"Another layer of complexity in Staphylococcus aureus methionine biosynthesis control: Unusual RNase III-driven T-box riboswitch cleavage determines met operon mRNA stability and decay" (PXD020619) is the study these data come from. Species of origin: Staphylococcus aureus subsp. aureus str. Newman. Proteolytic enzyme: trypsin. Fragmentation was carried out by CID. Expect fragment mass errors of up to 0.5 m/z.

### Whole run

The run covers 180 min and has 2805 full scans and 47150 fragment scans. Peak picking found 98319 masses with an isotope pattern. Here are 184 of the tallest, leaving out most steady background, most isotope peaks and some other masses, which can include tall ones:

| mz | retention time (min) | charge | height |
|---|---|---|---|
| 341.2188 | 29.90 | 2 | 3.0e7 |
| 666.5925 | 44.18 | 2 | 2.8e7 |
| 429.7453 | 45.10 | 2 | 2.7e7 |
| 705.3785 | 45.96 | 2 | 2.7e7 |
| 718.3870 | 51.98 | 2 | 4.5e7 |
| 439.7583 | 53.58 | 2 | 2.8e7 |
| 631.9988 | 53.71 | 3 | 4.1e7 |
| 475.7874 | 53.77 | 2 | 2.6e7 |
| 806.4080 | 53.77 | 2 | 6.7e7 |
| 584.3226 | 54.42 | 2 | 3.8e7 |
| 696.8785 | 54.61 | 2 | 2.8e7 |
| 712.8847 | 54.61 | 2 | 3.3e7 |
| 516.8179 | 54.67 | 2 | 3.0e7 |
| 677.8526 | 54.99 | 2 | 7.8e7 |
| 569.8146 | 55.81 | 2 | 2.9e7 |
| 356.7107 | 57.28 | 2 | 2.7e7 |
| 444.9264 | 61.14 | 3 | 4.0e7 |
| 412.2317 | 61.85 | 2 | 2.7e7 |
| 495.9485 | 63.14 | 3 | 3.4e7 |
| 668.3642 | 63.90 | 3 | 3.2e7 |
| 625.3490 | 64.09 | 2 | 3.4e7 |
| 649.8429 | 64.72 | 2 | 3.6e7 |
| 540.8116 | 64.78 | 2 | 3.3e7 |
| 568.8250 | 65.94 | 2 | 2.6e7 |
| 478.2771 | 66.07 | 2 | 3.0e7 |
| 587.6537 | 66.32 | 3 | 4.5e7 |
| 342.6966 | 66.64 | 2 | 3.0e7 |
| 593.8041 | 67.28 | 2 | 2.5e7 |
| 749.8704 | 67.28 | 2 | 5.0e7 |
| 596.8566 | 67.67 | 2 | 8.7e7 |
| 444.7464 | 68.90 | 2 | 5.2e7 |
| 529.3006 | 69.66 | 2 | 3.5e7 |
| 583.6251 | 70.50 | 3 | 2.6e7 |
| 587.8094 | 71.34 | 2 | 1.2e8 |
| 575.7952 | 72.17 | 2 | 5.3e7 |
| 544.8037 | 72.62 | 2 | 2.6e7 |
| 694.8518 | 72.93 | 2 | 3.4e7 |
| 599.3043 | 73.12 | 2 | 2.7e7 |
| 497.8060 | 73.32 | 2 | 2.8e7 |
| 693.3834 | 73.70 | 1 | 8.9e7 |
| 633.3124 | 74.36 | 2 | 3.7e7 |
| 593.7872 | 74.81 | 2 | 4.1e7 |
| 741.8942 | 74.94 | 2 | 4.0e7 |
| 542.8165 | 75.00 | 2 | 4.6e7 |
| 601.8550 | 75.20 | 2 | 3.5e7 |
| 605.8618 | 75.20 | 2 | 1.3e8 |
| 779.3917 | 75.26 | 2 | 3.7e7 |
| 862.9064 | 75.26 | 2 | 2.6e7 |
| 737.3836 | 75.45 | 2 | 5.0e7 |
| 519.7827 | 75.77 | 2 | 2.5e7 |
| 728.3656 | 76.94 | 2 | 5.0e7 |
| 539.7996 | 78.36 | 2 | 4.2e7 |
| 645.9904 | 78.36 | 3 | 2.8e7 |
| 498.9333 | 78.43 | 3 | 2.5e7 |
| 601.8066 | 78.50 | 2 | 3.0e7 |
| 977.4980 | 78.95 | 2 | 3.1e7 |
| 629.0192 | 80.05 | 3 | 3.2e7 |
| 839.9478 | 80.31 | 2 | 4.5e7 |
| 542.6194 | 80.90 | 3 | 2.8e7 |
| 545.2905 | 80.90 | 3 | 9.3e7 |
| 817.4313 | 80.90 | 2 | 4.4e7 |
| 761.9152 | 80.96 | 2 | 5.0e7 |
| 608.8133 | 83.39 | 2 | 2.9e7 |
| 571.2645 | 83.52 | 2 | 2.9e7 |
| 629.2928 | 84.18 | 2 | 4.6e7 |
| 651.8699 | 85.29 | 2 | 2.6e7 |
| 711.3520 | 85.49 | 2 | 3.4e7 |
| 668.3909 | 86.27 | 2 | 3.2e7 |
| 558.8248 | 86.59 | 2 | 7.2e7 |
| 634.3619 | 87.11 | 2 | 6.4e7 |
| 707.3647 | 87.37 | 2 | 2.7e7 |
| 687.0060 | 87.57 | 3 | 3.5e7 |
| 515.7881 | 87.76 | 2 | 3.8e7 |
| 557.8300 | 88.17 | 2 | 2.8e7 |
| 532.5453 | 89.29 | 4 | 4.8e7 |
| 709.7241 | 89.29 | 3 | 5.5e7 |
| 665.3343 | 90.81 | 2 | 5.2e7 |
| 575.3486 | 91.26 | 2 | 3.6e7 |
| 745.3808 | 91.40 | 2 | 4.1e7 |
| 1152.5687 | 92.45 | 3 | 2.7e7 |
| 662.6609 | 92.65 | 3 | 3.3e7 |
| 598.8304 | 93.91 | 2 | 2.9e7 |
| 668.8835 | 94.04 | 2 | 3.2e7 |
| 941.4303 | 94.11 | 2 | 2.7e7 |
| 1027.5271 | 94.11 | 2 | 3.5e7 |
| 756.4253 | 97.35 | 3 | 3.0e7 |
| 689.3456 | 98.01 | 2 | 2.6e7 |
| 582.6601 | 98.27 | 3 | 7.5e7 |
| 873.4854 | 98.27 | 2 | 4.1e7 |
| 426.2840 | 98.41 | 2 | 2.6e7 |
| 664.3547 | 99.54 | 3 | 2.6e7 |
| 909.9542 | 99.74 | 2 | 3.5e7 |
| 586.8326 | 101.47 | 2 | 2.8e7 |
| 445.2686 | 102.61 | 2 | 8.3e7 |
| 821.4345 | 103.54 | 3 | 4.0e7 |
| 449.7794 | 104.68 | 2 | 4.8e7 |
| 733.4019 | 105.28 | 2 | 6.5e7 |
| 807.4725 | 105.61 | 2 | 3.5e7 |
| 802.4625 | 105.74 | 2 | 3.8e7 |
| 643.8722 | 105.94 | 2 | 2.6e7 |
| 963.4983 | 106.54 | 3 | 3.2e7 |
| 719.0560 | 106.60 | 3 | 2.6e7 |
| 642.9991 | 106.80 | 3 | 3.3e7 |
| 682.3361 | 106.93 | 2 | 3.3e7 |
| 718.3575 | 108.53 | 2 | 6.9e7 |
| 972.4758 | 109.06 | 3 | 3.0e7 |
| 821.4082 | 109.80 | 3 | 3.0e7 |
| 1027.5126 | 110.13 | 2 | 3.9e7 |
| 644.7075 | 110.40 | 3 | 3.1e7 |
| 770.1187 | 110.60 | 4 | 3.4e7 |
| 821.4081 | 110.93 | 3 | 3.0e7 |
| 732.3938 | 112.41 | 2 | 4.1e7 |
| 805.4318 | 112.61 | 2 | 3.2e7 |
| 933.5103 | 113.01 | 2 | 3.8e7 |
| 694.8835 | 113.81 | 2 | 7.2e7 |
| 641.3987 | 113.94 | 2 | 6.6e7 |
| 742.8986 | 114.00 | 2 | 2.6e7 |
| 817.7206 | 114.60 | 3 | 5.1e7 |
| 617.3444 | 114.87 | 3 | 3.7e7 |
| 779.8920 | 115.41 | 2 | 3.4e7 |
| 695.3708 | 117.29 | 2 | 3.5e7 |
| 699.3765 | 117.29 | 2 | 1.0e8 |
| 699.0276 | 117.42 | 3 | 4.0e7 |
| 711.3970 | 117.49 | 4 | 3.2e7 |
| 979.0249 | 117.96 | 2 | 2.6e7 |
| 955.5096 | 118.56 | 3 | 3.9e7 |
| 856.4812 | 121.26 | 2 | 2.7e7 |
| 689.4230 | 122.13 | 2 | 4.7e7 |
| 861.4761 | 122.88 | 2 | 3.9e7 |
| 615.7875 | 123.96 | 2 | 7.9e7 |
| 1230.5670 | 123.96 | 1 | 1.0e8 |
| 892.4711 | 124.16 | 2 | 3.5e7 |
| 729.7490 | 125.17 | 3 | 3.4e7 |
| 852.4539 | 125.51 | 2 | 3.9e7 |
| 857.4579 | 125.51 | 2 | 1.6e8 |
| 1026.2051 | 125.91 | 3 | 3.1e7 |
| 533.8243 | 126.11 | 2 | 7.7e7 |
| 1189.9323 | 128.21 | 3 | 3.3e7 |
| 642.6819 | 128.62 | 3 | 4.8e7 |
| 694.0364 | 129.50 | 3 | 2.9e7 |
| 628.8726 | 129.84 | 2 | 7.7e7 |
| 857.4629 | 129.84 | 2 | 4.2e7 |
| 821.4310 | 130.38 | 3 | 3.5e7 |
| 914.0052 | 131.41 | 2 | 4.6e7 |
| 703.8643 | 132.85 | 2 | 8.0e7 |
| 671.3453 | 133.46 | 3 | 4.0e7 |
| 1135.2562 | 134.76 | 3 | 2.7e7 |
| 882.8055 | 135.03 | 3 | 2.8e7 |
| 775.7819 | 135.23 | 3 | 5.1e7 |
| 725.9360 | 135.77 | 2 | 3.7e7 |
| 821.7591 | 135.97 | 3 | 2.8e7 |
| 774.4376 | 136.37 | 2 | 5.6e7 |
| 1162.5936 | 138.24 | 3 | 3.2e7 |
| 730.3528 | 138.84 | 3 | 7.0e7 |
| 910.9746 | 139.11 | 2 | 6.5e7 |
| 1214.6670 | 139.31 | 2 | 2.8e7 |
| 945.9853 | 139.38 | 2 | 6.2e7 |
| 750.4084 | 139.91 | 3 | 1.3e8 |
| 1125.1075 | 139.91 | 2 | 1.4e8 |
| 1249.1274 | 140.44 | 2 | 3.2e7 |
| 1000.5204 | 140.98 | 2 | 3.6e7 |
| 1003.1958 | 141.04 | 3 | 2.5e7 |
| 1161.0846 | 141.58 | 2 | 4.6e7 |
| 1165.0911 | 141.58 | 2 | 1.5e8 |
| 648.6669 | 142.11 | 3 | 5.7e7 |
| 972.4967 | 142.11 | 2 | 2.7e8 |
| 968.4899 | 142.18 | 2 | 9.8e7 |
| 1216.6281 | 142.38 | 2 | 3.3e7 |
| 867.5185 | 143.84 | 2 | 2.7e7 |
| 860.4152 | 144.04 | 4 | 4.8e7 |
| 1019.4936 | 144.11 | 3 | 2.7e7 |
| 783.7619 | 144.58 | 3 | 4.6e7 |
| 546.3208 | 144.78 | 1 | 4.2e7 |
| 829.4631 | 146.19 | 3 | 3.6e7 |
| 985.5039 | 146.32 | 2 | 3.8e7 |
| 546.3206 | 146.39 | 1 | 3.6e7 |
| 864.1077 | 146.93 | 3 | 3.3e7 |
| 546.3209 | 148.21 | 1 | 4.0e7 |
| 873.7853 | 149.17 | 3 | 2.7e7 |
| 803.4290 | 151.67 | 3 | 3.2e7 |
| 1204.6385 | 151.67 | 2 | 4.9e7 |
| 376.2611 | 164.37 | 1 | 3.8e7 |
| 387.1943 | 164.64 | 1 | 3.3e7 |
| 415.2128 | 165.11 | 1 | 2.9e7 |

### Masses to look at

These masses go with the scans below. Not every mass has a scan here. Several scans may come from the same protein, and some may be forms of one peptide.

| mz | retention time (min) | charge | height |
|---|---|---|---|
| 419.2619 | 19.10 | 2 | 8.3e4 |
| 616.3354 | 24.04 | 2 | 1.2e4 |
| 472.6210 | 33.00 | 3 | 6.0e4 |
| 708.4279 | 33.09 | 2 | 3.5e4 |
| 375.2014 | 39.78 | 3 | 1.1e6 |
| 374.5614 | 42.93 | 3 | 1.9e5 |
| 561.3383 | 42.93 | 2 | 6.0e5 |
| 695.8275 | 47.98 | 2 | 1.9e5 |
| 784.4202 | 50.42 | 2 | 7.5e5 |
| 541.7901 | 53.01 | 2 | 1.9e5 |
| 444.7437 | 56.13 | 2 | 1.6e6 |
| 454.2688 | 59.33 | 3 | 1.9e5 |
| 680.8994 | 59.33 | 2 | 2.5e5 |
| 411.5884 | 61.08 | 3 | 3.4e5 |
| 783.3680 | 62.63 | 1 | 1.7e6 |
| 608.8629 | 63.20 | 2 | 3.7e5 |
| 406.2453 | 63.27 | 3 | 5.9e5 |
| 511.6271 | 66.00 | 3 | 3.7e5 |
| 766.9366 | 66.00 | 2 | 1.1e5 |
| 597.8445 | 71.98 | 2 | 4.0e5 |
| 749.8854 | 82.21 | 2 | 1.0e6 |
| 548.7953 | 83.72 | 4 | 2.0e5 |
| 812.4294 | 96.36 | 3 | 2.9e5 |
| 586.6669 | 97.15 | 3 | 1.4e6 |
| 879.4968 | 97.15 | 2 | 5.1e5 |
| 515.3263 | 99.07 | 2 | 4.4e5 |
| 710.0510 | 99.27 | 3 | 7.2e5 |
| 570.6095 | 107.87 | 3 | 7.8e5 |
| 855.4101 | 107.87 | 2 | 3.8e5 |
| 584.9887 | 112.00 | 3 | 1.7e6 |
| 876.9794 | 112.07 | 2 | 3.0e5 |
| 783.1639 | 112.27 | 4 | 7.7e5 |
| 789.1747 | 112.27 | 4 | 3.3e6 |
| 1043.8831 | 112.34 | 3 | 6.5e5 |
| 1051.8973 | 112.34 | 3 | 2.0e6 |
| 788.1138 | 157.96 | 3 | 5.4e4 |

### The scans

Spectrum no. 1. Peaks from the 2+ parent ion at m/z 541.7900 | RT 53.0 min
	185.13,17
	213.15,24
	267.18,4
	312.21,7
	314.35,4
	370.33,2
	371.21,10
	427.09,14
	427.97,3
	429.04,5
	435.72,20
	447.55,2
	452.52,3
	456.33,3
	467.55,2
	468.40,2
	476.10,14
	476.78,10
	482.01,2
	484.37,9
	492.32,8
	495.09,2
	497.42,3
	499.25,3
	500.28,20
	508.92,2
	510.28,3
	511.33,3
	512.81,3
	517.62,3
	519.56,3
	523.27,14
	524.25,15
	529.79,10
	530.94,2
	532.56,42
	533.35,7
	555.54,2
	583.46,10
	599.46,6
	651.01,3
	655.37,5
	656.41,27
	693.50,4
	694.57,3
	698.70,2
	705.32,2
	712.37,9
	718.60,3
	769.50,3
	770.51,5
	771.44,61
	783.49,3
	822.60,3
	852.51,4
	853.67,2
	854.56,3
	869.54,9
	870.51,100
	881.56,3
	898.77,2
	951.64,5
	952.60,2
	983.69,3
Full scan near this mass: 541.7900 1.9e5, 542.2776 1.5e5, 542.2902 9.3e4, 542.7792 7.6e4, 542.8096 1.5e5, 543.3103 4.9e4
Candidate: VLVDGVEGER(+10) (prob. 99%)
Protein: Putative cysteine ligase BshC (bshC, A6QG77)
Assignments:
y1 185.13
b2 213.15
b3 312.21
y2 314.35
y3 371.21
y8 2+ 435.72
a5 456.33
b5 484.37
y9 2+ 492.32
y4 500.28
precursor-H2O 2+ 532.56
b6 583.46
y5 599.46
y6 656.41
b7 712.37
b8 769.50
y7 771.44
y8-H2O 852.51
y8-H2O iso1 853.67
y8 870.51
y9 983.69

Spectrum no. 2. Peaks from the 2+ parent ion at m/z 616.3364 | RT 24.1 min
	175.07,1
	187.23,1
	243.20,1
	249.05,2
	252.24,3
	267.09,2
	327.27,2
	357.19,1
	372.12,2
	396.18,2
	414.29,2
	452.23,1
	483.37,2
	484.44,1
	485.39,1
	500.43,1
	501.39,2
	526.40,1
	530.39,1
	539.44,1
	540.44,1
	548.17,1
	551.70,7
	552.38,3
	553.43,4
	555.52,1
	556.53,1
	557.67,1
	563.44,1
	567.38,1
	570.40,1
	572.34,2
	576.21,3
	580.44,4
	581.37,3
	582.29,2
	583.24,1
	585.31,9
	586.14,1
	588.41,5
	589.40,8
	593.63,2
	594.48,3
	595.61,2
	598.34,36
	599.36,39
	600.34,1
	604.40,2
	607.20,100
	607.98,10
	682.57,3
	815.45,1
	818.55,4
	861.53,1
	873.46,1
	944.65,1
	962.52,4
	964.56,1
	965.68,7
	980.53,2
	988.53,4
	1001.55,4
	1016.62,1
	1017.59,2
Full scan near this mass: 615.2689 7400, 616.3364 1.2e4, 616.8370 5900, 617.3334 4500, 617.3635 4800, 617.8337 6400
Candidate: EHFK(+8)EVTTPK(+8) (prob. 99%)
Protein: Aminotransferase, class V (NWMN_1616, A0A0H3K8Z8)
Assignments:
b2-H2O 249.05
y2 252.24
b2 267.09
b3 414.29
y5 553.43
precursor-H2O 2+ 607.20
y6 682.57
y7 818.55
b8-H2O 962.52
y8 965.68
b8 980.53

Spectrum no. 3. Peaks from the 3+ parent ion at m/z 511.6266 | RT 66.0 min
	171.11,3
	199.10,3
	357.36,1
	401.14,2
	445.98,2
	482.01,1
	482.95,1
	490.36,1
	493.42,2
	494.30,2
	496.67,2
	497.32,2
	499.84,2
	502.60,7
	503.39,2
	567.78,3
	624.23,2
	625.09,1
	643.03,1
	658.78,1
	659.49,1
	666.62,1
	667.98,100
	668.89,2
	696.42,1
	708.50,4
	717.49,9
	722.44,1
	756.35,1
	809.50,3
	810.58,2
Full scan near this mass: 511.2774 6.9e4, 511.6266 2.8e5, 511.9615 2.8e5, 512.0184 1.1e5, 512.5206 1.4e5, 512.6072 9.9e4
Candidate: VVSLNEK(+8)DQFIPK(+8) (prob. 85%) / none of these (prob. 15%)
Protein: Putative cysteine ligase BshC (bshC, A6QG77)
Assignments:
a2 171.11
b2 199.10
y9 2+ 567.78
y11 2+ 667.98
y12-H2O 2+ 708.50
y12 2+ 717.49

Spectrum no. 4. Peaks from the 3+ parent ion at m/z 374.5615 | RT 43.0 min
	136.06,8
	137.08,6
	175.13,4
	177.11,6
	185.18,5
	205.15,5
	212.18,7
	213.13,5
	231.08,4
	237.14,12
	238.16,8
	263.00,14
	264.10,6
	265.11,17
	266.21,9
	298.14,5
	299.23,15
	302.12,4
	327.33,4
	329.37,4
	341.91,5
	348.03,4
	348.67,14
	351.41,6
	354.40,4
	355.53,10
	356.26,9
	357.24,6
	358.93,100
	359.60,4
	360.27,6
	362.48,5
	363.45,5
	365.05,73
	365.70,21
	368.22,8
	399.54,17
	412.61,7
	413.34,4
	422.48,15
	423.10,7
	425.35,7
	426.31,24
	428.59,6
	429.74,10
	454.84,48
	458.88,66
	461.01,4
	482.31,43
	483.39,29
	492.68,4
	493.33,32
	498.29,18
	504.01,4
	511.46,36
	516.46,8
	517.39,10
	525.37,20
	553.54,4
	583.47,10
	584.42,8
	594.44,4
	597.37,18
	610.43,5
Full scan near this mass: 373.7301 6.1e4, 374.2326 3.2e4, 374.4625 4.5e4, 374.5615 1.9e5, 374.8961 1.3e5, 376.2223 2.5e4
Candidate: R(+10)PYAVVQLR(+10) (prob. 99%)
Protein: Methylenetetrahydrofolate--tRNA-(uracil-5-)-methyltransferase TrmFO (trmFO, A6QGF1)
Assignments:
Imm-Y 136.06
y1 185.18
y2 298.14
b5 2+ 299.23
b6 2+ or y6 2+ 348.67
y3 426.31
y7 2+ 429.74
b4 498.29
y4 525.37
b5 597.37

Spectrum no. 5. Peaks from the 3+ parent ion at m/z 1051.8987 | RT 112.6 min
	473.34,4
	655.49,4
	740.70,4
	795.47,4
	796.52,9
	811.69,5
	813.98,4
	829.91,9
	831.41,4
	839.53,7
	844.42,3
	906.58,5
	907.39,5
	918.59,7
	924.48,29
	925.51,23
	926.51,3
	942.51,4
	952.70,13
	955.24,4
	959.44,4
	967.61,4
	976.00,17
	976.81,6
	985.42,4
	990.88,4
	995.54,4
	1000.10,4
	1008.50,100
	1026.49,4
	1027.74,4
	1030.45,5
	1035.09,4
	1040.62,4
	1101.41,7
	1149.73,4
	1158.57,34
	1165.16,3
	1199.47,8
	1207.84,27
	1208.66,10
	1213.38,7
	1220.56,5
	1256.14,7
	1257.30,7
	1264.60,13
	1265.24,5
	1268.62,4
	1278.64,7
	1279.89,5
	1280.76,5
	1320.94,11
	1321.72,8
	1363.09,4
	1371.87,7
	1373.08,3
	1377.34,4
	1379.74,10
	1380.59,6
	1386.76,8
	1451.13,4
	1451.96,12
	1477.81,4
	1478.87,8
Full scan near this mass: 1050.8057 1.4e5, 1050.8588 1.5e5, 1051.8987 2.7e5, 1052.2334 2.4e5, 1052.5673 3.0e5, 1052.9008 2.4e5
Candidate: ALDLTLLVNDK(+8)DASPTVTAFK(+8)PNTNDEVK(+8) (prob. 90%)
Protein: Aminotransferase, class V (NWMN_1616, A0A0H3K8Z8)
Assignments:
b8 839.53
y8 924.48
a10 1040.62
y21 2+ 1158.57
y22 2+ 1207.84
y23 2+ 1264.60
y11 1278.64
y24 2+ 1320.94
y12 1379.74
y12 iso1 1380.59
b14 1477.81
y13 1478.87

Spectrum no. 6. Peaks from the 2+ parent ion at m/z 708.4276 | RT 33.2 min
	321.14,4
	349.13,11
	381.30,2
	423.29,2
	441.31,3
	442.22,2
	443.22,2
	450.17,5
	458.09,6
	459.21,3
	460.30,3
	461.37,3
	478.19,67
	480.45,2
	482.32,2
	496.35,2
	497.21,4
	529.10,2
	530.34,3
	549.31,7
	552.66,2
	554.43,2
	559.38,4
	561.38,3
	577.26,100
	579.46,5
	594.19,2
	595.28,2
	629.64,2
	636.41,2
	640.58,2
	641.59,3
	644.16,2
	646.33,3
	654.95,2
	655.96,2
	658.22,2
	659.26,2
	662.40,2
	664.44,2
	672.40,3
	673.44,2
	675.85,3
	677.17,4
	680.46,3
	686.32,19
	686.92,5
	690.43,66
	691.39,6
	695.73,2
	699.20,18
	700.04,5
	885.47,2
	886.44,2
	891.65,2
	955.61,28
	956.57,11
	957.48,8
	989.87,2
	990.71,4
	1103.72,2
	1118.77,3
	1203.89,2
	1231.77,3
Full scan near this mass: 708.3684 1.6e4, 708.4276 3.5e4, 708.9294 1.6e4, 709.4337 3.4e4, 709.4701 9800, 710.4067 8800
Candidate: TGK(+8)R(+10)PYAVVQLR(+10) (prob. 99%)
Protein: Methylenetetrahydrofolate--tRNA-(uracil-5-)-methyltransferase TrmFO (trmFO, A6QGF1)
Assignments:
y8 2+ 478.19
a5 530.34
y9 2+ 561.38
precursor-H2O 2+ 699.20
b8 891.65
y8 955.61
y8 iso1 956.57
b9 990.71
b10 1118.77
b11 1231.77

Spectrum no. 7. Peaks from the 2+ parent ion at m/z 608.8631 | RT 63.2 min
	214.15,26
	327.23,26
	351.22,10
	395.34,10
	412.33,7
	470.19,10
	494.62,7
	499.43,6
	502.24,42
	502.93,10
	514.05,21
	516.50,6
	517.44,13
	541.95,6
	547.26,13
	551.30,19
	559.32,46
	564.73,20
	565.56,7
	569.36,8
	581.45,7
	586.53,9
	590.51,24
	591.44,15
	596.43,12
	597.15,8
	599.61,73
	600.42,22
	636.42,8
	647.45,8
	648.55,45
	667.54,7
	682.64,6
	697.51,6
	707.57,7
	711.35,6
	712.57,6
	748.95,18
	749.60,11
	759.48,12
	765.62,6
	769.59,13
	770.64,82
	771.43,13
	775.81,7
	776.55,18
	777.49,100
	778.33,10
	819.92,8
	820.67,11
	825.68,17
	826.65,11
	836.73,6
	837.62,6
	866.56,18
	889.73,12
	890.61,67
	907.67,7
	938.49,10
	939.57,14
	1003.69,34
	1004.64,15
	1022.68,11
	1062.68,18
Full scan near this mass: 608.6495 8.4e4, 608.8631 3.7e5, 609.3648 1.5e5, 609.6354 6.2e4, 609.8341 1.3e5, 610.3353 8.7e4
Candidate: VNLIEMR(+10)PVK(+8) (prob. 99%)
Protein: Methylenetetrahydrofolate--tRNA-(uracil-5-)-methyltransferase TrmFO (trmFO, A6QGF1)
Assignments:
b2 214.15
b3 327.23
y3 351.22
a4 412.33
y4-H2O 499.43
y8 2+ 502.24
y4 517.44
b5-H2O 551.30
y9 2+ 559.32
b5 569.36
precursor-H2O 2+ 599.61
y5 648.55
y6-H2O 759.48
y6 777.49
y6 iso1 778.33
b7 866.56
y7 890.61
y8 1003.69
y8 iso1 1004.64
b9 1062.68

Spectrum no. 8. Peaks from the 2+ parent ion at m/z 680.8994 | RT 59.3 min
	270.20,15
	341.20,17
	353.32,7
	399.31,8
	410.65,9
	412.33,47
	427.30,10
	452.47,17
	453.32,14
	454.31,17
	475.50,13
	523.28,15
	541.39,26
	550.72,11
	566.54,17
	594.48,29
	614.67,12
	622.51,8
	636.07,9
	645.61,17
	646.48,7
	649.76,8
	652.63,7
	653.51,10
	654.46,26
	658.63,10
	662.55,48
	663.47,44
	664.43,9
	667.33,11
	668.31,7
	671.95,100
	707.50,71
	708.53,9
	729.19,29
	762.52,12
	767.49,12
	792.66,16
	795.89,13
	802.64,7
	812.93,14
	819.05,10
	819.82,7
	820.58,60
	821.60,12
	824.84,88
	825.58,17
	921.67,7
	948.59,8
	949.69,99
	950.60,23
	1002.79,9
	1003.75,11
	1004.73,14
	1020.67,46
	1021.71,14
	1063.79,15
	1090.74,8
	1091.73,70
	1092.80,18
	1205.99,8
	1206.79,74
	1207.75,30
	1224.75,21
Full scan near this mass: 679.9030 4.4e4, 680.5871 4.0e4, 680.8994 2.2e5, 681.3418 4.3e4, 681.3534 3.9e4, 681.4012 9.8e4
Candidate: R(+10)LNSIIIEAADK(+8) (prob. 99%)
Protein: Methylenetetrahydrofolate--tRNA-(uracil-5-)-methyltransferase TrmFO (trmFO, A6QGF1)
Assignments:
y2 270.20
y3 341.20
y4 412.33
b8 2+ or y9-H2O 2+ 475.50
y5 541.39
a5 566.54
b5 594.48
y6 654.46
precursor-H2O 2+ 671.95
b6 707.50
b6 iso1 708.53
y7 767.49
a7 792.66
b7-H2O 802.64
b7 820.58
b7 iso1 821.60
a8 921.67
b8 949.69
b9-NH3 1003.75
b9 1020.67
b9 iso1 1021.71
b10 1091.73
b10 iso1 1092.80
b11 1206.79
b11 iso1 1207.75

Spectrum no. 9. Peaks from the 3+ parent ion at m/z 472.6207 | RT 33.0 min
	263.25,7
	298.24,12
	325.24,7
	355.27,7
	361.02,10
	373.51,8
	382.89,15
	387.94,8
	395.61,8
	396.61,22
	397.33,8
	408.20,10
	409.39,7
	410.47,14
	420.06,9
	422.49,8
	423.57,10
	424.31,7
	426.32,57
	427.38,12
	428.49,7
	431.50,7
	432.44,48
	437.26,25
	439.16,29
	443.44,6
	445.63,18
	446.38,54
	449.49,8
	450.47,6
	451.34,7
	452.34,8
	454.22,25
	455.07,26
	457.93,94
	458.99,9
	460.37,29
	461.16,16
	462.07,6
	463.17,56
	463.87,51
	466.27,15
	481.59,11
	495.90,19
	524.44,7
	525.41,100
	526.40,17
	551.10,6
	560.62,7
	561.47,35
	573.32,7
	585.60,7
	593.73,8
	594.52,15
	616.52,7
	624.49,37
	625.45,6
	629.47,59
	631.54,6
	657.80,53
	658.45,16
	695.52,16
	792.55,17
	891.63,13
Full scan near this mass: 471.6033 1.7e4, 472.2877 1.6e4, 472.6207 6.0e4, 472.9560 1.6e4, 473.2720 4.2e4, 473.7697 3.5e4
Against scan 4, the neutral mass is about 294.18 Da heavier. Recurring here: that scan's y2, y3 and y4. Shifted by that mass, divided by the ion's charge: that scan's b4 to 792.55 (b7 here), b5 to 891.63 (b8 here), b5 2+ to 446.38 (b8 2+ here).
Candidate: TGK(+8)R(+10)PYAVVQLR(+10) (prob. 99%)
Protein: Methylenetetrahydrofolate--tRNA-(uracil-5-)-methyltransferase TrmFO (trmFO, A6QGF1)
Assignments:
y4 2+ 263.25
y2 298.24
b7-H2O 2+ 387.94
y3 426.32
y3 iso1 427.38
y11 3+ 439.16
b4-H2O 443.44
b8 2+ 446.38
b9 2+ 495.90
y4 525.41
y4 iso1 526.40
y9 2+ 561.47
b11 2+ 616.52
y5 624.49
y5 iso1 625.45
y10 2+ 629.47
y11 2+ 657.80
y6 695.52
b7 792.55
b8 891.63

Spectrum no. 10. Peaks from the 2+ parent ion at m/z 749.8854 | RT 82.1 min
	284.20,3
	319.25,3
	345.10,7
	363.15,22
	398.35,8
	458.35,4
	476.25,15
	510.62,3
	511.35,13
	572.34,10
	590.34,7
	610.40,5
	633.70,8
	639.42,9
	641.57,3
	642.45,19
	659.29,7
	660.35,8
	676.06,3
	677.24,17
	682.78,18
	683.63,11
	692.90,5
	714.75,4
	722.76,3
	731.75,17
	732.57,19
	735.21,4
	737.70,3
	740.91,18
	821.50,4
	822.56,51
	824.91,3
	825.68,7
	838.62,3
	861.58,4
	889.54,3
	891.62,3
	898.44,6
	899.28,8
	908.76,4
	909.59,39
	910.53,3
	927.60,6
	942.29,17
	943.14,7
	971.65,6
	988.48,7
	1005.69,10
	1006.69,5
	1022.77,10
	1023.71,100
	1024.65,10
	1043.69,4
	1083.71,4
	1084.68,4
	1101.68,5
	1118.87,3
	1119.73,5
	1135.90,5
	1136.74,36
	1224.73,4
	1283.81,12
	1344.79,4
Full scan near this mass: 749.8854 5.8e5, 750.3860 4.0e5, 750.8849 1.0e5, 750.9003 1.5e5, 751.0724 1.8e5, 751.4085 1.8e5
Candidate: NTFINSPDVLNEK(+8) (prob. 99%)
Protein: Methylenetetrahydrofolate--tRNA-(uracil-5-)-methyltransferase TrmFO (trmFO, A6QGF1)
Assignments:
y2 284.20
b3 363.15
y3 398.35
b4-H2O 458.35
b4 476.25
y4 511.35
b5-H2O 572.34
b5 590.34
y5 610.40
y11 2+ 642.45
b6-NH3 660.35
precursor-H2O 2+ 740.91
y7 822.56
a8 861.58
b8 889.54
y8-H2O 891.62
y8 909.59
y8 iso1 910.53
b9-NH3 971.65
b9 988.48
y9-H2O 1005.69
y9 1023.71
y9 iso1 1024.65
b10-H2O 1083.71
b10 1101.68
y10-NH3 1119.73
y10 1136.74
y11 1283.81
b12 1344.79

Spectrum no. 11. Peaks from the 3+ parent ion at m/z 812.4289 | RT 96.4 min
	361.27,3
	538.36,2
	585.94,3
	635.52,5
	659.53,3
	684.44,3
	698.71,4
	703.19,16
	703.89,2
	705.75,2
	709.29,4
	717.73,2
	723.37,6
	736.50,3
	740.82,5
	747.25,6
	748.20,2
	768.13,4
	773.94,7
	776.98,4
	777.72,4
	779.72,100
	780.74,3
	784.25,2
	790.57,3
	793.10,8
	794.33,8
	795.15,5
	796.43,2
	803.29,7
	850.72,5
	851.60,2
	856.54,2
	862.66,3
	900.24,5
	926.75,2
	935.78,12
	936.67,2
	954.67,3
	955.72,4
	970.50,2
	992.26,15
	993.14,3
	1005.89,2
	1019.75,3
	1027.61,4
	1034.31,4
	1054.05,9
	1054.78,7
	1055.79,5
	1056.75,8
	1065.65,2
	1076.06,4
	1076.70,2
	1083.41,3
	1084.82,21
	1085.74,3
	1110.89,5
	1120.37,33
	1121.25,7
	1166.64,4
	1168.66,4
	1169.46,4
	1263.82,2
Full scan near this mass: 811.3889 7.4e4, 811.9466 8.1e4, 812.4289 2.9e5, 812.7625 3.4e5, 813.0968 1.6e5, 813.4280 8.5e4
Candidate: VPAGGALAVDR(+10)HDFSGYITETLK(+8) (prob. 99%)
Protein: Methylenetetrahydrofolate--tRNA-(uracil-5-)-methyltransferase TrmFO (trmFO, A6QGF1)
Assignments:
b13 2+ 635.52
b9 736.50
y22 3+ 779.72
y13 2+ 793.10
y16 2+ 935.78
y17 2+ 992.26
y18 2+ 1027.61
y20 2+ or b21 2+ 1084.82
y21 2+ 1120.37
y10 1166.64
y22 2+ 1168.66

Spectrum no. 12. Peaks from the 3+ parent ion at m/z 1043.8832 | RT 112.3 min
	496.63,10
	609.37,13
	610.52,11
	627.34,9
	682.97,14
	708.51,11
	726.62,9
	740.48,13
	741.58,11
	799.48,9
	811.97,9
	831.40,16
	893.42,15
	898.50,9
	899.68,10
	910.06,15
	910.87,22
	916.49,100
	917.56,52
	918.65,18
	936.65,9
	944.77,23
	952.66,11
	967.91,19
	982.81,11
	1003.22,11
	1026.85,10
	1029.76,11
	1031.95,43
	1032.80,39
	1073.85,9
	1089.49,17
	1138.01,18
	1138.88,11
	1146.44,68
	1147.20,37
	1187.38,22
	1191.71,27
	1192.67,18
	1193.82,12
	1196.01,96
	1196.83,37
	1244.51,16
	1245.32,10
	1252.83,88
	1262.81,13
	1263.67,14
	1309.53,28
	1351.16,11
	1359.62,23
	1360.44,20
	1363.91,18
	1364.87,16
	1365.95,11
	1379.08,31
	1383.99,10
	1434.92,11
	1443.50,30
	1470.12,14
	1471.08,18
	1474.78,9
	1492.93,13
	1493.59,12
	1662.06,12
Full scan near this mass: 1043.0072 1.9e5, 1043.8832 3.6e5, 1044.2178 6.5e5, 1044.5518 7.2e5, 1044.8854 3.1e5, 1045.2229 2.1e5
Candidate: ALDLTLLVNDKDASPTVTAFKPNTNDEVK (prob. 99%)
Protein: Aminotransferase, class V (NWMN_1616, A0A0H3K8Z8)
Assignments:
b6-H2O 609.37
b6 627.34
b14-H2O 2+ or y20 3+ 726.62
b7 740.48
y15 2+ 831.40
y8-H2O 898.50
y17 2+ 910.06
y8 916.49
y8 iso1 917.56
b9-NH3 936.65
y18 2+ 967.91
y27 3+ 982.81
y19 2+ 1031.95
y20 2+ 1089.49
y21 2+ 1146.44
y10 1191.71
y10 iso1 1192.67
y22 2+ 1196.01
y11 1262.81
b24 2+ 1263.67
y25 2+ 1359.62
y12 1363.91

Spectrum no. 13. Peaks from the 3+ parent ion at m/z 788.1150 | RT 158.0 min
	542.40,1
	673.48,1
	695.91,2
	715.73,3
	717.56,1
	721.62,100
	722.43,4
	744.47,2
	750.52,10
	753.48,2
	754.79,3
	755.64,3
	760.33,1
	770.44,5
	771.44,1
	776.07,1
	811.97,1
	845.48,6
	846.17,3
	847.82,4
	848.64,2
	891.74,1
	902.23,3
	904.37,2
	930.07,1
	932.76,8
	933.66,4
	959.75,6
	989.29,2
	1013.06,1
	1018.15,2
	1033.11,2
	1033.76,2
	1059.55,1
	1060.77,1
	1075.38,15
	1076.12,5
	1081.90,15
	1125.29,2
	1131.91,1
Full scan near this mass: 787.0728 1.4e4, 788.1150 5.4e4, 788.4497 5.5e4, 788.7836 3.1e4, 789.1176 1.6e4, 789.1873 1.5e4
Candidate: ISPFDILSVVSALEIILTEHR(+10) (prob. 90%)
Protein: Aminotransferase, class V (NWMN_1616, A0A0H3K8Z8)
Assignments:
y12 2+ 695.91
y19 3+ 721.62
y20 3+ 750.52
y16 2+ 902.23
y17 2+ 959.75
y19 2+ 1081.90

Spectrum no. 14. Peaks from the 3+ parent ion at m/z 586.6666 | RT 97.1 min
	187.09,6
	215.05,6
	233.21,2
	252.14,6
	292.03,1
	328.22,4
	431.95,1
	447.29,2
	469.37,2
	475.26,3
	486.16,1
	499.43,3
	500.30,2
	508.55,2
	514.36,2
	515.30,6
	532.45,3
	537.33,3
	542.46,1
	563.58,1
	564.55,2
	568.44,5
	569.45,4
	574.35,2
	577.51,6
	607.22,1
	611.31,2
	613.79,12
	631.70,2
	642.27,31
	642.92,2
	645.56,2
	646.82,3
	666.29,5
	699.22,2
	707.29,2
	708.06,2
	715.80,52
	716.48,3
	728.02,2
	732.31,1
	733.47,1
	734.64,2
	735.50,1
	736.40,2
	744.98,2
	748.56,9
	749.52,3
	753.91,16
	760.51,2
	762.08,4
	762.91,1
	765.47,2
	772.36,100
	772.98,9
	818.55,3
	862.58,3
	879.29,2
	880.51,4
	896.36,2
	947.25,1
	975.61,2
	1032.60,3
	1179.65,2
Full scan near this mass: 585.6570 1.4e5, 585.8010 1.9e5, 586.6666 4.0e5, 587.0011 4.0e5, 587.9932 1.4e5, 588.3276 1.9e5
Candidate: TLLFGPMK(+8)PVGLEDPK(+8) (prob. 99%)
Protein: Methylenetetrahydrofolate--tRNA-(uracil-5-)-methyltransferase TrmFO (trmFO, A6QGF1)
Assignments:
a2 187.09
b2 215.05
y2 252.14
b3 328.22
b4 475.26
y11 2+ 613.79
y12 2+ 642.27
y6 666.29
y13 2+ 715.80
b14-H2O 2+ 744.98
b14 2+ 753.91
y14 2+ 772.36
y8 862.58

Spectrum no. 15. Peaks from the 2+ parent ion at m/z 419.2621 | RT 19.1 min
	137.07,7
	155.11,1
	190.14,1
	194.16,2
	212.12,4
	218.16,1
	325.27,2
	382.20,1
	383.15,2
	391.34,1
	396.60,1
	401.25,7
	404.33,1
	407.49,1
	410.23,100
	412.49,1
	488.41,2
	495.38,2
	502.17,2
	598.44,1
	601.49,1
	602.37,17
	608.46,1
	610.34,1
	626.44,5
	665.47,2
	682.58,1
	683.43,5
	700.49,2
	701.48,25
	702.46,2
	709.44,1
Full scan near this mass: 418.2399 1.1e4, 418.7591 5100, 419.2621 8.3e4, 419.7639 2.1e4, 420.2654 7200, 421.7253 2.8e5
Candidate: K(+8)VNYIGK(+8) (prob. 99%)
Protein: Aminotransferase, class V (NWMN_1616, A0A0H3K8Z8)
Assignments:
y1-H2O 137.07
y2 212.12
y3 325.27
precursor-H2O 2+ 410.23
y5 602.37
b5 626.44
b6 683.43
y6 701.48
y6 iso1 702.46

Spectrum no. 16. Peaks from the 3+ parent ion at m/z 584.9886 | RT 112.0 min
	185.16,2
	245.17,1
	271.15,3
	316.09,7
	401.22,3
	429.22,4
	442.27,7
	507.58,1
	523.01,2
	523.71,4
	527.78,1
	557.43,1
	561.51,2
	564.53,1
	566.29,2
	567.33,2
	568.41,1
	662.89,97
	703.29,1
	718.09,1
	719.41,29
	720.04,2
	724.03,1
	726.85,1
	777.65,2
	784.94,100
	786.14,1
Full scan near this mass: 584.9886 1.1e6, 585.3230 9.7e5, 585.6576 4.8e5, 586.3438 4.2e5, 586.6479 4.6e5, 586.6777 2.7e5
Candidate: AIMLPPGLAFVAYSHR(+10) (prob. 90%)
Protein: Aminotransferase, class V (NWMN_1616, A0A0H3K8Z8)
Assignments:
b3 316.09
a4 401.22
b4 429.22
y12 3+ 442.27
y14 3+ 523.71
y15 3+ 561.51
y12 2+ 662.89
y13 2+ 719.41
y14 2+ or b15 2+ 784.94

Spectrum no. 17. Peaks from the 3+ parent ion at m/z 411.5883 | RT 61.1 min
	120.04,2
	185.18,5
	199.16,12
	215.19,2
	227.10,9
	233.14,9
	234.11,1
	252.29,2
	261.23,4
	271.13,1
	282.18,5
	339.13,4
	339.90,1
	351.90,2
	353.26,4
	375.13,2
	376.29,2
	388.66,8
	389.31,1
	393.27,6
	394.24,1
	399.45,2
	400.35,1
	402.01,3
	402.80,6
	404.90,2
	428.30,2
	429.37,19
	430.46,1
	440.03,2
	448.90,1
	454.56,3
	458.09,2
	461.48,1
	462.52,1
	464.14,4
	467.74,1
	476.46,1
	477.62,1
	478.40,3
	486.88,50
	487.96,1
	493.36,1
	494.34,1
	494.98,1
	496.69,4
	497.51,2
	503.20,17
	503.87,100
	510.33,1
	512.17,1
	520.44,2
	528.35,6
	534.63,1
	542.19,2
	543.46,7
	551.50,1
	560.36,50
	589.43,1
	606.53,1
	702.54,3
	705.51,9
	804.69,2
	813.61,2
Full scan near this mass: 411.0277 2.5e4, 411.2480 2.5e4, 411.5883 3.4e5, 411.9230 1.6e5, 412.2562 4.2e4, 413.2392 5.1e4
Candidate: ILGK(+8)GEVVFPR(+10) (prob. 99%)
Protein: Methylenetetrahydrofolate--tRNA-(uracil-5-)-methyltransferase TrmFO (trmFO, A6QGF1)
Assignments:
y1 185.18
a2 199.16
y3 2+ 215.19
b2 227.10
y2 282.18
b7 2+ 353.26
b8 2+ 402.80
y3 429.37
y3 iso1 430.46
y9 2+ 503.87
y4 528.35
y10 2+ 560.36
b7 705.51
b8 804.69

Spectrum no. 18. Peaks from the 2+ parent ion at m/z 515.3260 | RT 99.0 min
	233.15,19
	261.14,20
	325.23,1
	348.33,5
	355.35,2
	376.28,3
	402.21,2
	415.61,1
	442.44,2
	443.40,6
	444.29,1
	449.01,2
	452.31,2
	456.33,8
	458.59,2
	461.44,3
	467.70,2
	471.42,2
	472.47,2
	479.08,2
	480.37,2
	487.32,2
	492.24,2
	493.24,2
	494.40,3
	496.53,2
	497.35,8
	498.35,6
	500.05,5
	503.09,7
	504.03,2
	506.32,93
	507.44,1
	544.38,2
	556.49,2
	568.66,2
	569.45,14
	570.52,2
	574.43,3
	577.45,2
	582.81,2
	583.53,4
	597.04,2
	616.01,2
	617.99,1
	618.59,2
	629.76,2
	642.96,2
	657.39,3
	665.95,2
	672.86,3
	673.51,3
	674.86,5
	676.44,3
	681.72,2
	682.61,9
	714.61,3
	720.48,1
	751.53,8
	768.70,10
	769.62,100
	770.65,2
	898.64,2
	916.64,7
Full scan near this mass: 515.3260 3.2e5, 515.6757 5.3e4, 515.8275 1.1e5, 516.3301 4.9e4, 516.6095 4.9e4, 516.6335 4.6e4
Candidate: IFSIITLSK(+8) (prob. 99%)
Protein: Putative cysteine ligase BshC (bshC, A6QG77)
Assignments:
a2 233.15
b2 261.14
b3 348.33
y3 355.35
b4-H2O 443.40
b4-H2O iso1 444.29
y4 456.33
b4 461.44
precursor-H2O 2+ 506.32
y5 569.45
y5 iso1 570.52
b5 574.43
b6-H2O 657.39
y6 682.61
y7-H2O 751.53
y7 769.62
y8 916.64

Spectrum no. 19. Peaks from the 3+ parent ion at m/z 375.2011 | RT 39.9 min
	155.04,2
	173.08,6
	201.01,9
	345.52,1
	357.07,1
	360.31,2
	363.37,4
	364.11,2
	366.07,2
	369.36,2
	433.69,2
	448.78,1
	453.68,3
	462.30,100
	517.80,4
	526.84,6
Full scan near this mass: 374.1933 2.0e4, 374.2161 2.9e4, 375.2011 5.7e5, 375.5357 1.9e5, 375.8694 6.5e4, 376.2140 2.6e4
Candidate: AEGFNHVIAR(+10) (prob. 99%)
Protein: Aminotransferase, class V (NWMN_1616, A0A0H3K8Z8)
Assignments:
a2 173.08
b2 201.01
y8 2+ 462.30
y9-H2O 2+ 517.80
y9 2+ 526.84

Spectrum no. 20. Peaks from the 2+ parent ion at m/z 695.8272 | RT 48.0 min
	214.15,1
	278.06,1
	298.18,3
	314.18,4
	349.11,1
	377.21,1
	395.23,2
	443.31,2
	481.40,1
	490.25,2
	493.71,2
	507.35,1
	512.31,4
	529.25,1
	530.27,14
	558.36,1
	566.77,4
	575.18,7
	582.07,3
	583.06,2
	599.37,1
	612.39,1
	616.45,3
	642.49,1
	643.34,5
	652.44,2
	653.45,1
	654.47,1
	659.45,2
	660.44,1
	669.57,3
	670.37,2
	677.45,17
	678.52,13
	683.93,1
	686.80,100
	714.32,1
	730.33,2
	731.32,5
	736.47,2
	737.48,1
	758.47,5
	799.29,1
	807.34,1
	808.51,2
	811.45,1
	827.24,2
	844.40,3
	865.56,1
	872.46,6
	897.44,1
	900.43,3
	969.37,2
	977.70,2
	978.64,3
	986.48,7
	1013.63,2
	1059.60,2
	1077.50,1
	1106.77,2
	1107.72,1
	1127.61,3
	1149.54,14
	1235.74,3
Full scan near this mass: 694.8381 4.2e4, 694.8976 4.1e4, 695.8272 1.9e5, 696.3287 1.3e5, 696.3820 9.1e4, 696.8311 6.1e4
Candidate: QIYNNDISEER(+10) (prob. 99%)
Protein: Uncharacterized protein (NWMN_0969, A0A0H3KFQ4)
Assignments:
y2 314.18
y4-H2O 512.31
y4 530.27
b5-NH3 616.45
y5 643.34
precursor-H2O 2+ 686.80
b6-NH3 731.32
y6 758.47
b7-NH3 844.40
y7 872.46
y8 986.48
b9-H2O 1059.60
y9 1149.54

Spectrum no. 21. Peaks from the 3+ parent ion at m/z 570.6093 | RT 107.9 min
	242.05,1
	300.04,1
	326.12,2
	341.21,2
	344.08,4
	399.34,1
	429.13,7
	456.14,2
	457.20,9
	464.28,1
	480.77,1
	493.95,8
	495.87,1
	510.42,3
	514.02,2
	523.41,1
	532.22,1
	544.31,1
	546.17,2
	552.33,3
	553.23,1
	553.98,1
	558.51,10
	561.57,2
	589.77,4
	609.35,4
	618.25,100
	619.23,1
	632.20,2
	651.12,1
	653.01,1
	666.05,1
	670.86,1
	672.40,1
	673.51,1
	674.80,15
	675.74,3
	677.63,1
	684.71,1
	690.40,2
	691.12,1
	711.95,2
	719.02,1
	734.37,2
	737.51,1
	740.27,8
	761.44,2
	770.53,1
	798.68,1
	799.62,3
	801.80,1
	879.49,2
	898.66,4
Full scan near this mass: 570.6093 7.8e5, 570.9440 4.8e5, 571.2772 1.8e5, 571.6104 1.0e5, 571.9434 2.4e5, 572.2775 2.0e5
Candidate: ETMIGSMAYYISHAK(+8) (prob. 90%)
Protein: Methylenetetrahydrofolate--tRNA-(uracil-5-)-methyltransferase TrmFO (trmFO, A6QGF1)
Assignments:
b3-H2O 344.08
b4-H2O 457.20
y10 2+ 589.77
y11-H2O 2+ 609.35
y11 2+ 618.25
y12 2+ or b12 2+ 674.80
y13 2+ 740.27

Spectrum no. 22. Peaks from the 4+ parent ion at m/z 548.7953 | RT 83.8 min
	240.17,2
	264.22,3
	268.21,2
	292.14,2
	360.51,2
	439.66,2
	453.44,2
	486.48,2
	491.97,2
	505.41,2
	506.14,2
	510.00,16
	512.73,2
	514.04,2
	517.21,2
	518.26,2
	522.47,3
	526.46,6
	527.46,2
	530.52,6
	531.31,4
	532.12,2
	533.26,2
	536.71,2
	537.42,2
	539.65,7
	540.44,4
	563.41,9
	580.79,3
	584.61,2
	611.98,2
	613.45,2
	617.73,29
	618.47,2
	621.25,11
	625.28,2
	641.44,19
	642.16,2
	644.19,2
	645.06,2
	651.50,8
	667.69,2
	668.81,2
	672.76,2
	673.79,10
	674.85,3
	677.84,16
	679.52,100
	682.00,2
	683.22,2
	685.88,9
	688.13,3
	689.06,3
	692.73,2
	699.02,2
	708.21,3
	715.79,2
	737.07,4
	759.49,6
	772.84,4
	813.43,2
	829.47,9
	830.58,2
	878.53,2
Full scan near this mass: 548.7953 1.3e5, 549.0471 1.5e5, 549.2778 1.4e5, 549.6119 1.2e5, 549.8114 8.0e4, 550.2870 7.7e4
Candidate: unknown

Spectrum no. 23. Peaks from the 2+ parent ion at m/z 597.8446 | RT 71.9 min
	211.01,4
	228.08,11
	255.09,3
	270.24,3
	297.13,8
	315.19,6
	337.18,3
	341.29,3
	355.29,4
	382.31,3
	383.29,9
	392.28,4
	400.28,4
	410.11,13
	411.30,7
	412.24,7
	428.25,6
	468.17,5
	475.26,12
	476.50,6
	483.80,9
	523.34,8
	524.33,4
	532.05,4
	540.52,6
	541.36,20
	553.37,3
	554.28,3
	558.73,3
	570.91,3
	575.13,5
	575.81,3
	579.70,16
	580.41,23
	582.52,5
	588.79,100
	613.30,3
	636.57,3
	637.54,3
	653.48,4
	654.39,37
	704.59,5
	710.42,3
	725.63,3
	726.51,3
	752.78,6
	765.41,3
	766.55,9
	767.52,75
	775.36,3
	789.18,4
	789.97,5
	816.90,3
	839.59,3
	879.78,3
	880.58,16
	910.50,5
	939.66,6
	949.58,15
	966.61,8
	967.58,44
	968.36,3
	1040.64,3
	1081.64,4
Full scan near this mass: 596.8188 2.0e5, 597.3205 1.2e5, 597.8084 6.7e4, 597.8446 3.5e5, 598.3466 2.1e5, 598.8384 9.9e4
Relative to scan 8, this peptide measures about 166.11 Da lighter. The peaks in common include that scan's y2, y3, y4, y6 and y7. Moved by the same mass: that scan's b5 to 428.25 (b4 here), b11 to 1040.64 (b10 here).
Candidate: LNSIIIEAADK(+8) (prob. 99%)
Protein: Methylenetetrahydrofolate--tRNA-(uracil-5-)-methyltransferase TrmFO (trmFO, A6QGF1)
Assignments:
b2 228.08
y2 270.24
b3-H2O 297.13
b3 315.19
y3 341.29
a4 400.28
b4-H2O 410.11
y4 412.24
b4 428.25
y9-H2O 2+ 475.26
b5 or y5 541.36
precursor-H2O 2+ 588.79
y6 654.39
b7-H2O 765.41
b7-NH3 766.55
y7 767.52
y8 880.58
y9-H2O 949.58
y9 967.58
b10 1040.64
y10 1081.64

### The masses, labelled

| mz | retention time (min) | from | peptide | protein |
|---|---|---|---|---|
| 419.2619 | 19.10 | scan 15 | K(+8)VNYIGK(+8) | Aminotransferase, class V (A0A0H3K8Z8) |
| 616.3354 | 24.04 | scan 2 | EHFK(+8)EVTTPK(+8) | Aminotransferase, class V (A0A0H3K8Z8) |
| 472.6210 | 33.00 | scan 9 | TGK(+8)R(+10)PYAVVQLR(+10) | trmFO |
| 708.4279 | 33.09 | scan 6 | TGK(+8)R(+10)PYAVVQLR(+10) | trmFO |
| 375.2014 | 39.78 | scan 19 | AEGFNHVIAR(+10) | Aminotransferase, class V (A0A0H3K8Z8) |
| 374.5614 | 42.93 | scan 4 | R(+10)PYAVVQLR(+10) | trmFO |
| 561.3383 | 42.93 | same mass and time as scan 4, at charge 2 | R(+10)PYAVVQLR(+10) | trmFO |
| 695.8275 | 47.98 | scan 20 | QIYNNDISEER(+10) | Uncharacterized protein (A0A0H3KFQ4) |
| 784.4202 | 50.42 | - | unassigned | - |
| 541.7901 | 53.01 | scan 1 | VLVDGVEGER(+10) | bshC |
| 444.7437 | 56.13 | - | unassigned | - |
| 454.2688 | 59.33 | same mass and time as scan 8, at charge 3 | R(+10)LNSIIIEAADK(+8) | trmFO |
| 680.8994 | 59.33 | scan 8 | R(+10)LNSIIIEAADK(+8) | trmFO |
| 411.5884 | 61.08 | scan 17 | ILGK(+8)GEVVFPR(+10) | trmFO |
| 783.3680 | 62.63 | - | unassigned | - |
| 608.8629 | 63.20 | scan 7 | VNLIEMR(+10)PVK(+8) | trmFO |
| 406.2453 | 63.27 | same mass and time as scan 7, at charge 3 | VNLIEMR(+10)PVK(+8) | trmFO |
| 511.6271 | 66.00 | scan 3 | VVSLNEK(+8)DQFIPK(+8) | bshC |
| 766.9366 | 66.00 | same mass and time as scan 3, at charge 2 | VVSLNEK(+8)DQFIPK(+8) | bshC |
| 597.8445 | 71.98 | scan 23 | LNSIIIEAADK(+8) | trmFO |
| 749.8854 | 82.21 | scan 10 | NTFINSPDVLNEK(+8) | trmFO |
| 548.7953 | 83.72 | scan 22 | unassigned | - |
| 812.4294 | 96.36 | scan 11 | VPAGGALAVDR(+10)HDFSGYITETLK(+8) | trmFO |
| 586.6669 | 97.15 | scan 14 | TLLFGPMK(+8)PVGLEDPK(+8) | trmFO |
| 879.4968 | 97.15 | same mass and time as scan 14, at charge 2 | TLLFGPMK(+8)PVGLEDPK(+8) | trmFO |
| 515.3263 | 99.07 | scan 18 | IFSIITLSK(+8) | bshC |
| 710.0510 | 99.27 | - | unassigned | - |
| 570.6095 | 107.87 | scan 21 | ETMIGSMAYYISHAK(+8) | trmFO |
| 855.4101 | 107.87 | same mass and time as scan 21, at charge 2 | ETMIGSMAYYISHAK(+8) | trmFO |
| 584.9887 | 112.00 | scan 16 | AIMLPPGLAFVAYSHR(+10) | Aminotransferase, class V (A0A0H3K8Z8) |
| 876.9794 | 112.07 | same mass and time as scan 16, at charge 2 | AIMLPPGLAFVAYSHR(+10) | Aminotransferase, class V (A0A0H3K8Z8) |
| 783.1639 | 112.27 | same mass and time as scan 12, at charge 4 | ALDLTLLVNDKDASPTVTAFKPNTNDEVK | Aminotransferase, class V (A0A0H3K8Z8) |
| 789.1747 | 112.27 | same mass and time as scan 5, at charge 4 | ALDLTLLVNDK(+8)DASPTVTAFK(+8)PNTNDEVK(+8) | Aminotransferase, class V (A0A0H3K8Z8) |
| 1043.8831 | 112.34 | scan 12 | ALDLTLLVNDKDASPTVTAFKPNTNDEVK | Aminotransferase, class V (A0A0H3K8Z8) |
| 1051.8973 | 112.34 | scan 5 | ALDLTLLVNDK(+8)DASPTVTAFK(+8)PNTNDEVK(+8) | Aminotransferase, class V (A0A0H3K8Z8) |
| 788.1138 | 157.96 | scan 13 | ISPFDILSVVSALEIILTEHR(+10) | Aminotransferase, class V (A0A0H3K8Z8) |

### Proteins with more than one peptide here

- Scans 1, 3 and 18: 3 peptides of Putative cysteine ligase BshC (bshC, A6QG77). These scans cover residues 5-17, 104-112 and 400-409 of its 537 residues.
- Scans 2, 5, 12, 13, 15, 16 and 19: 6 peptides of Aminotransferase, class V (NWMN_1616, A0A0H3K8Z8). These scans cover residues 196-211, 214-223, 261-270, 284-312 and 346-373 of its 386 residues.
- Scans 4, 6, 7, 8, 9, 10, 11, 14, 17, 21 and 23: 10 peptides of Methylenetetrahydrofolate--tRNA-(uracil-5-)-methyltransferase TrmFO (trmFO, A6QGF1). These scans cover residues 28-37, 74-85, 88-110, 238-265, 312-324 and 363-388 of its 435 residues.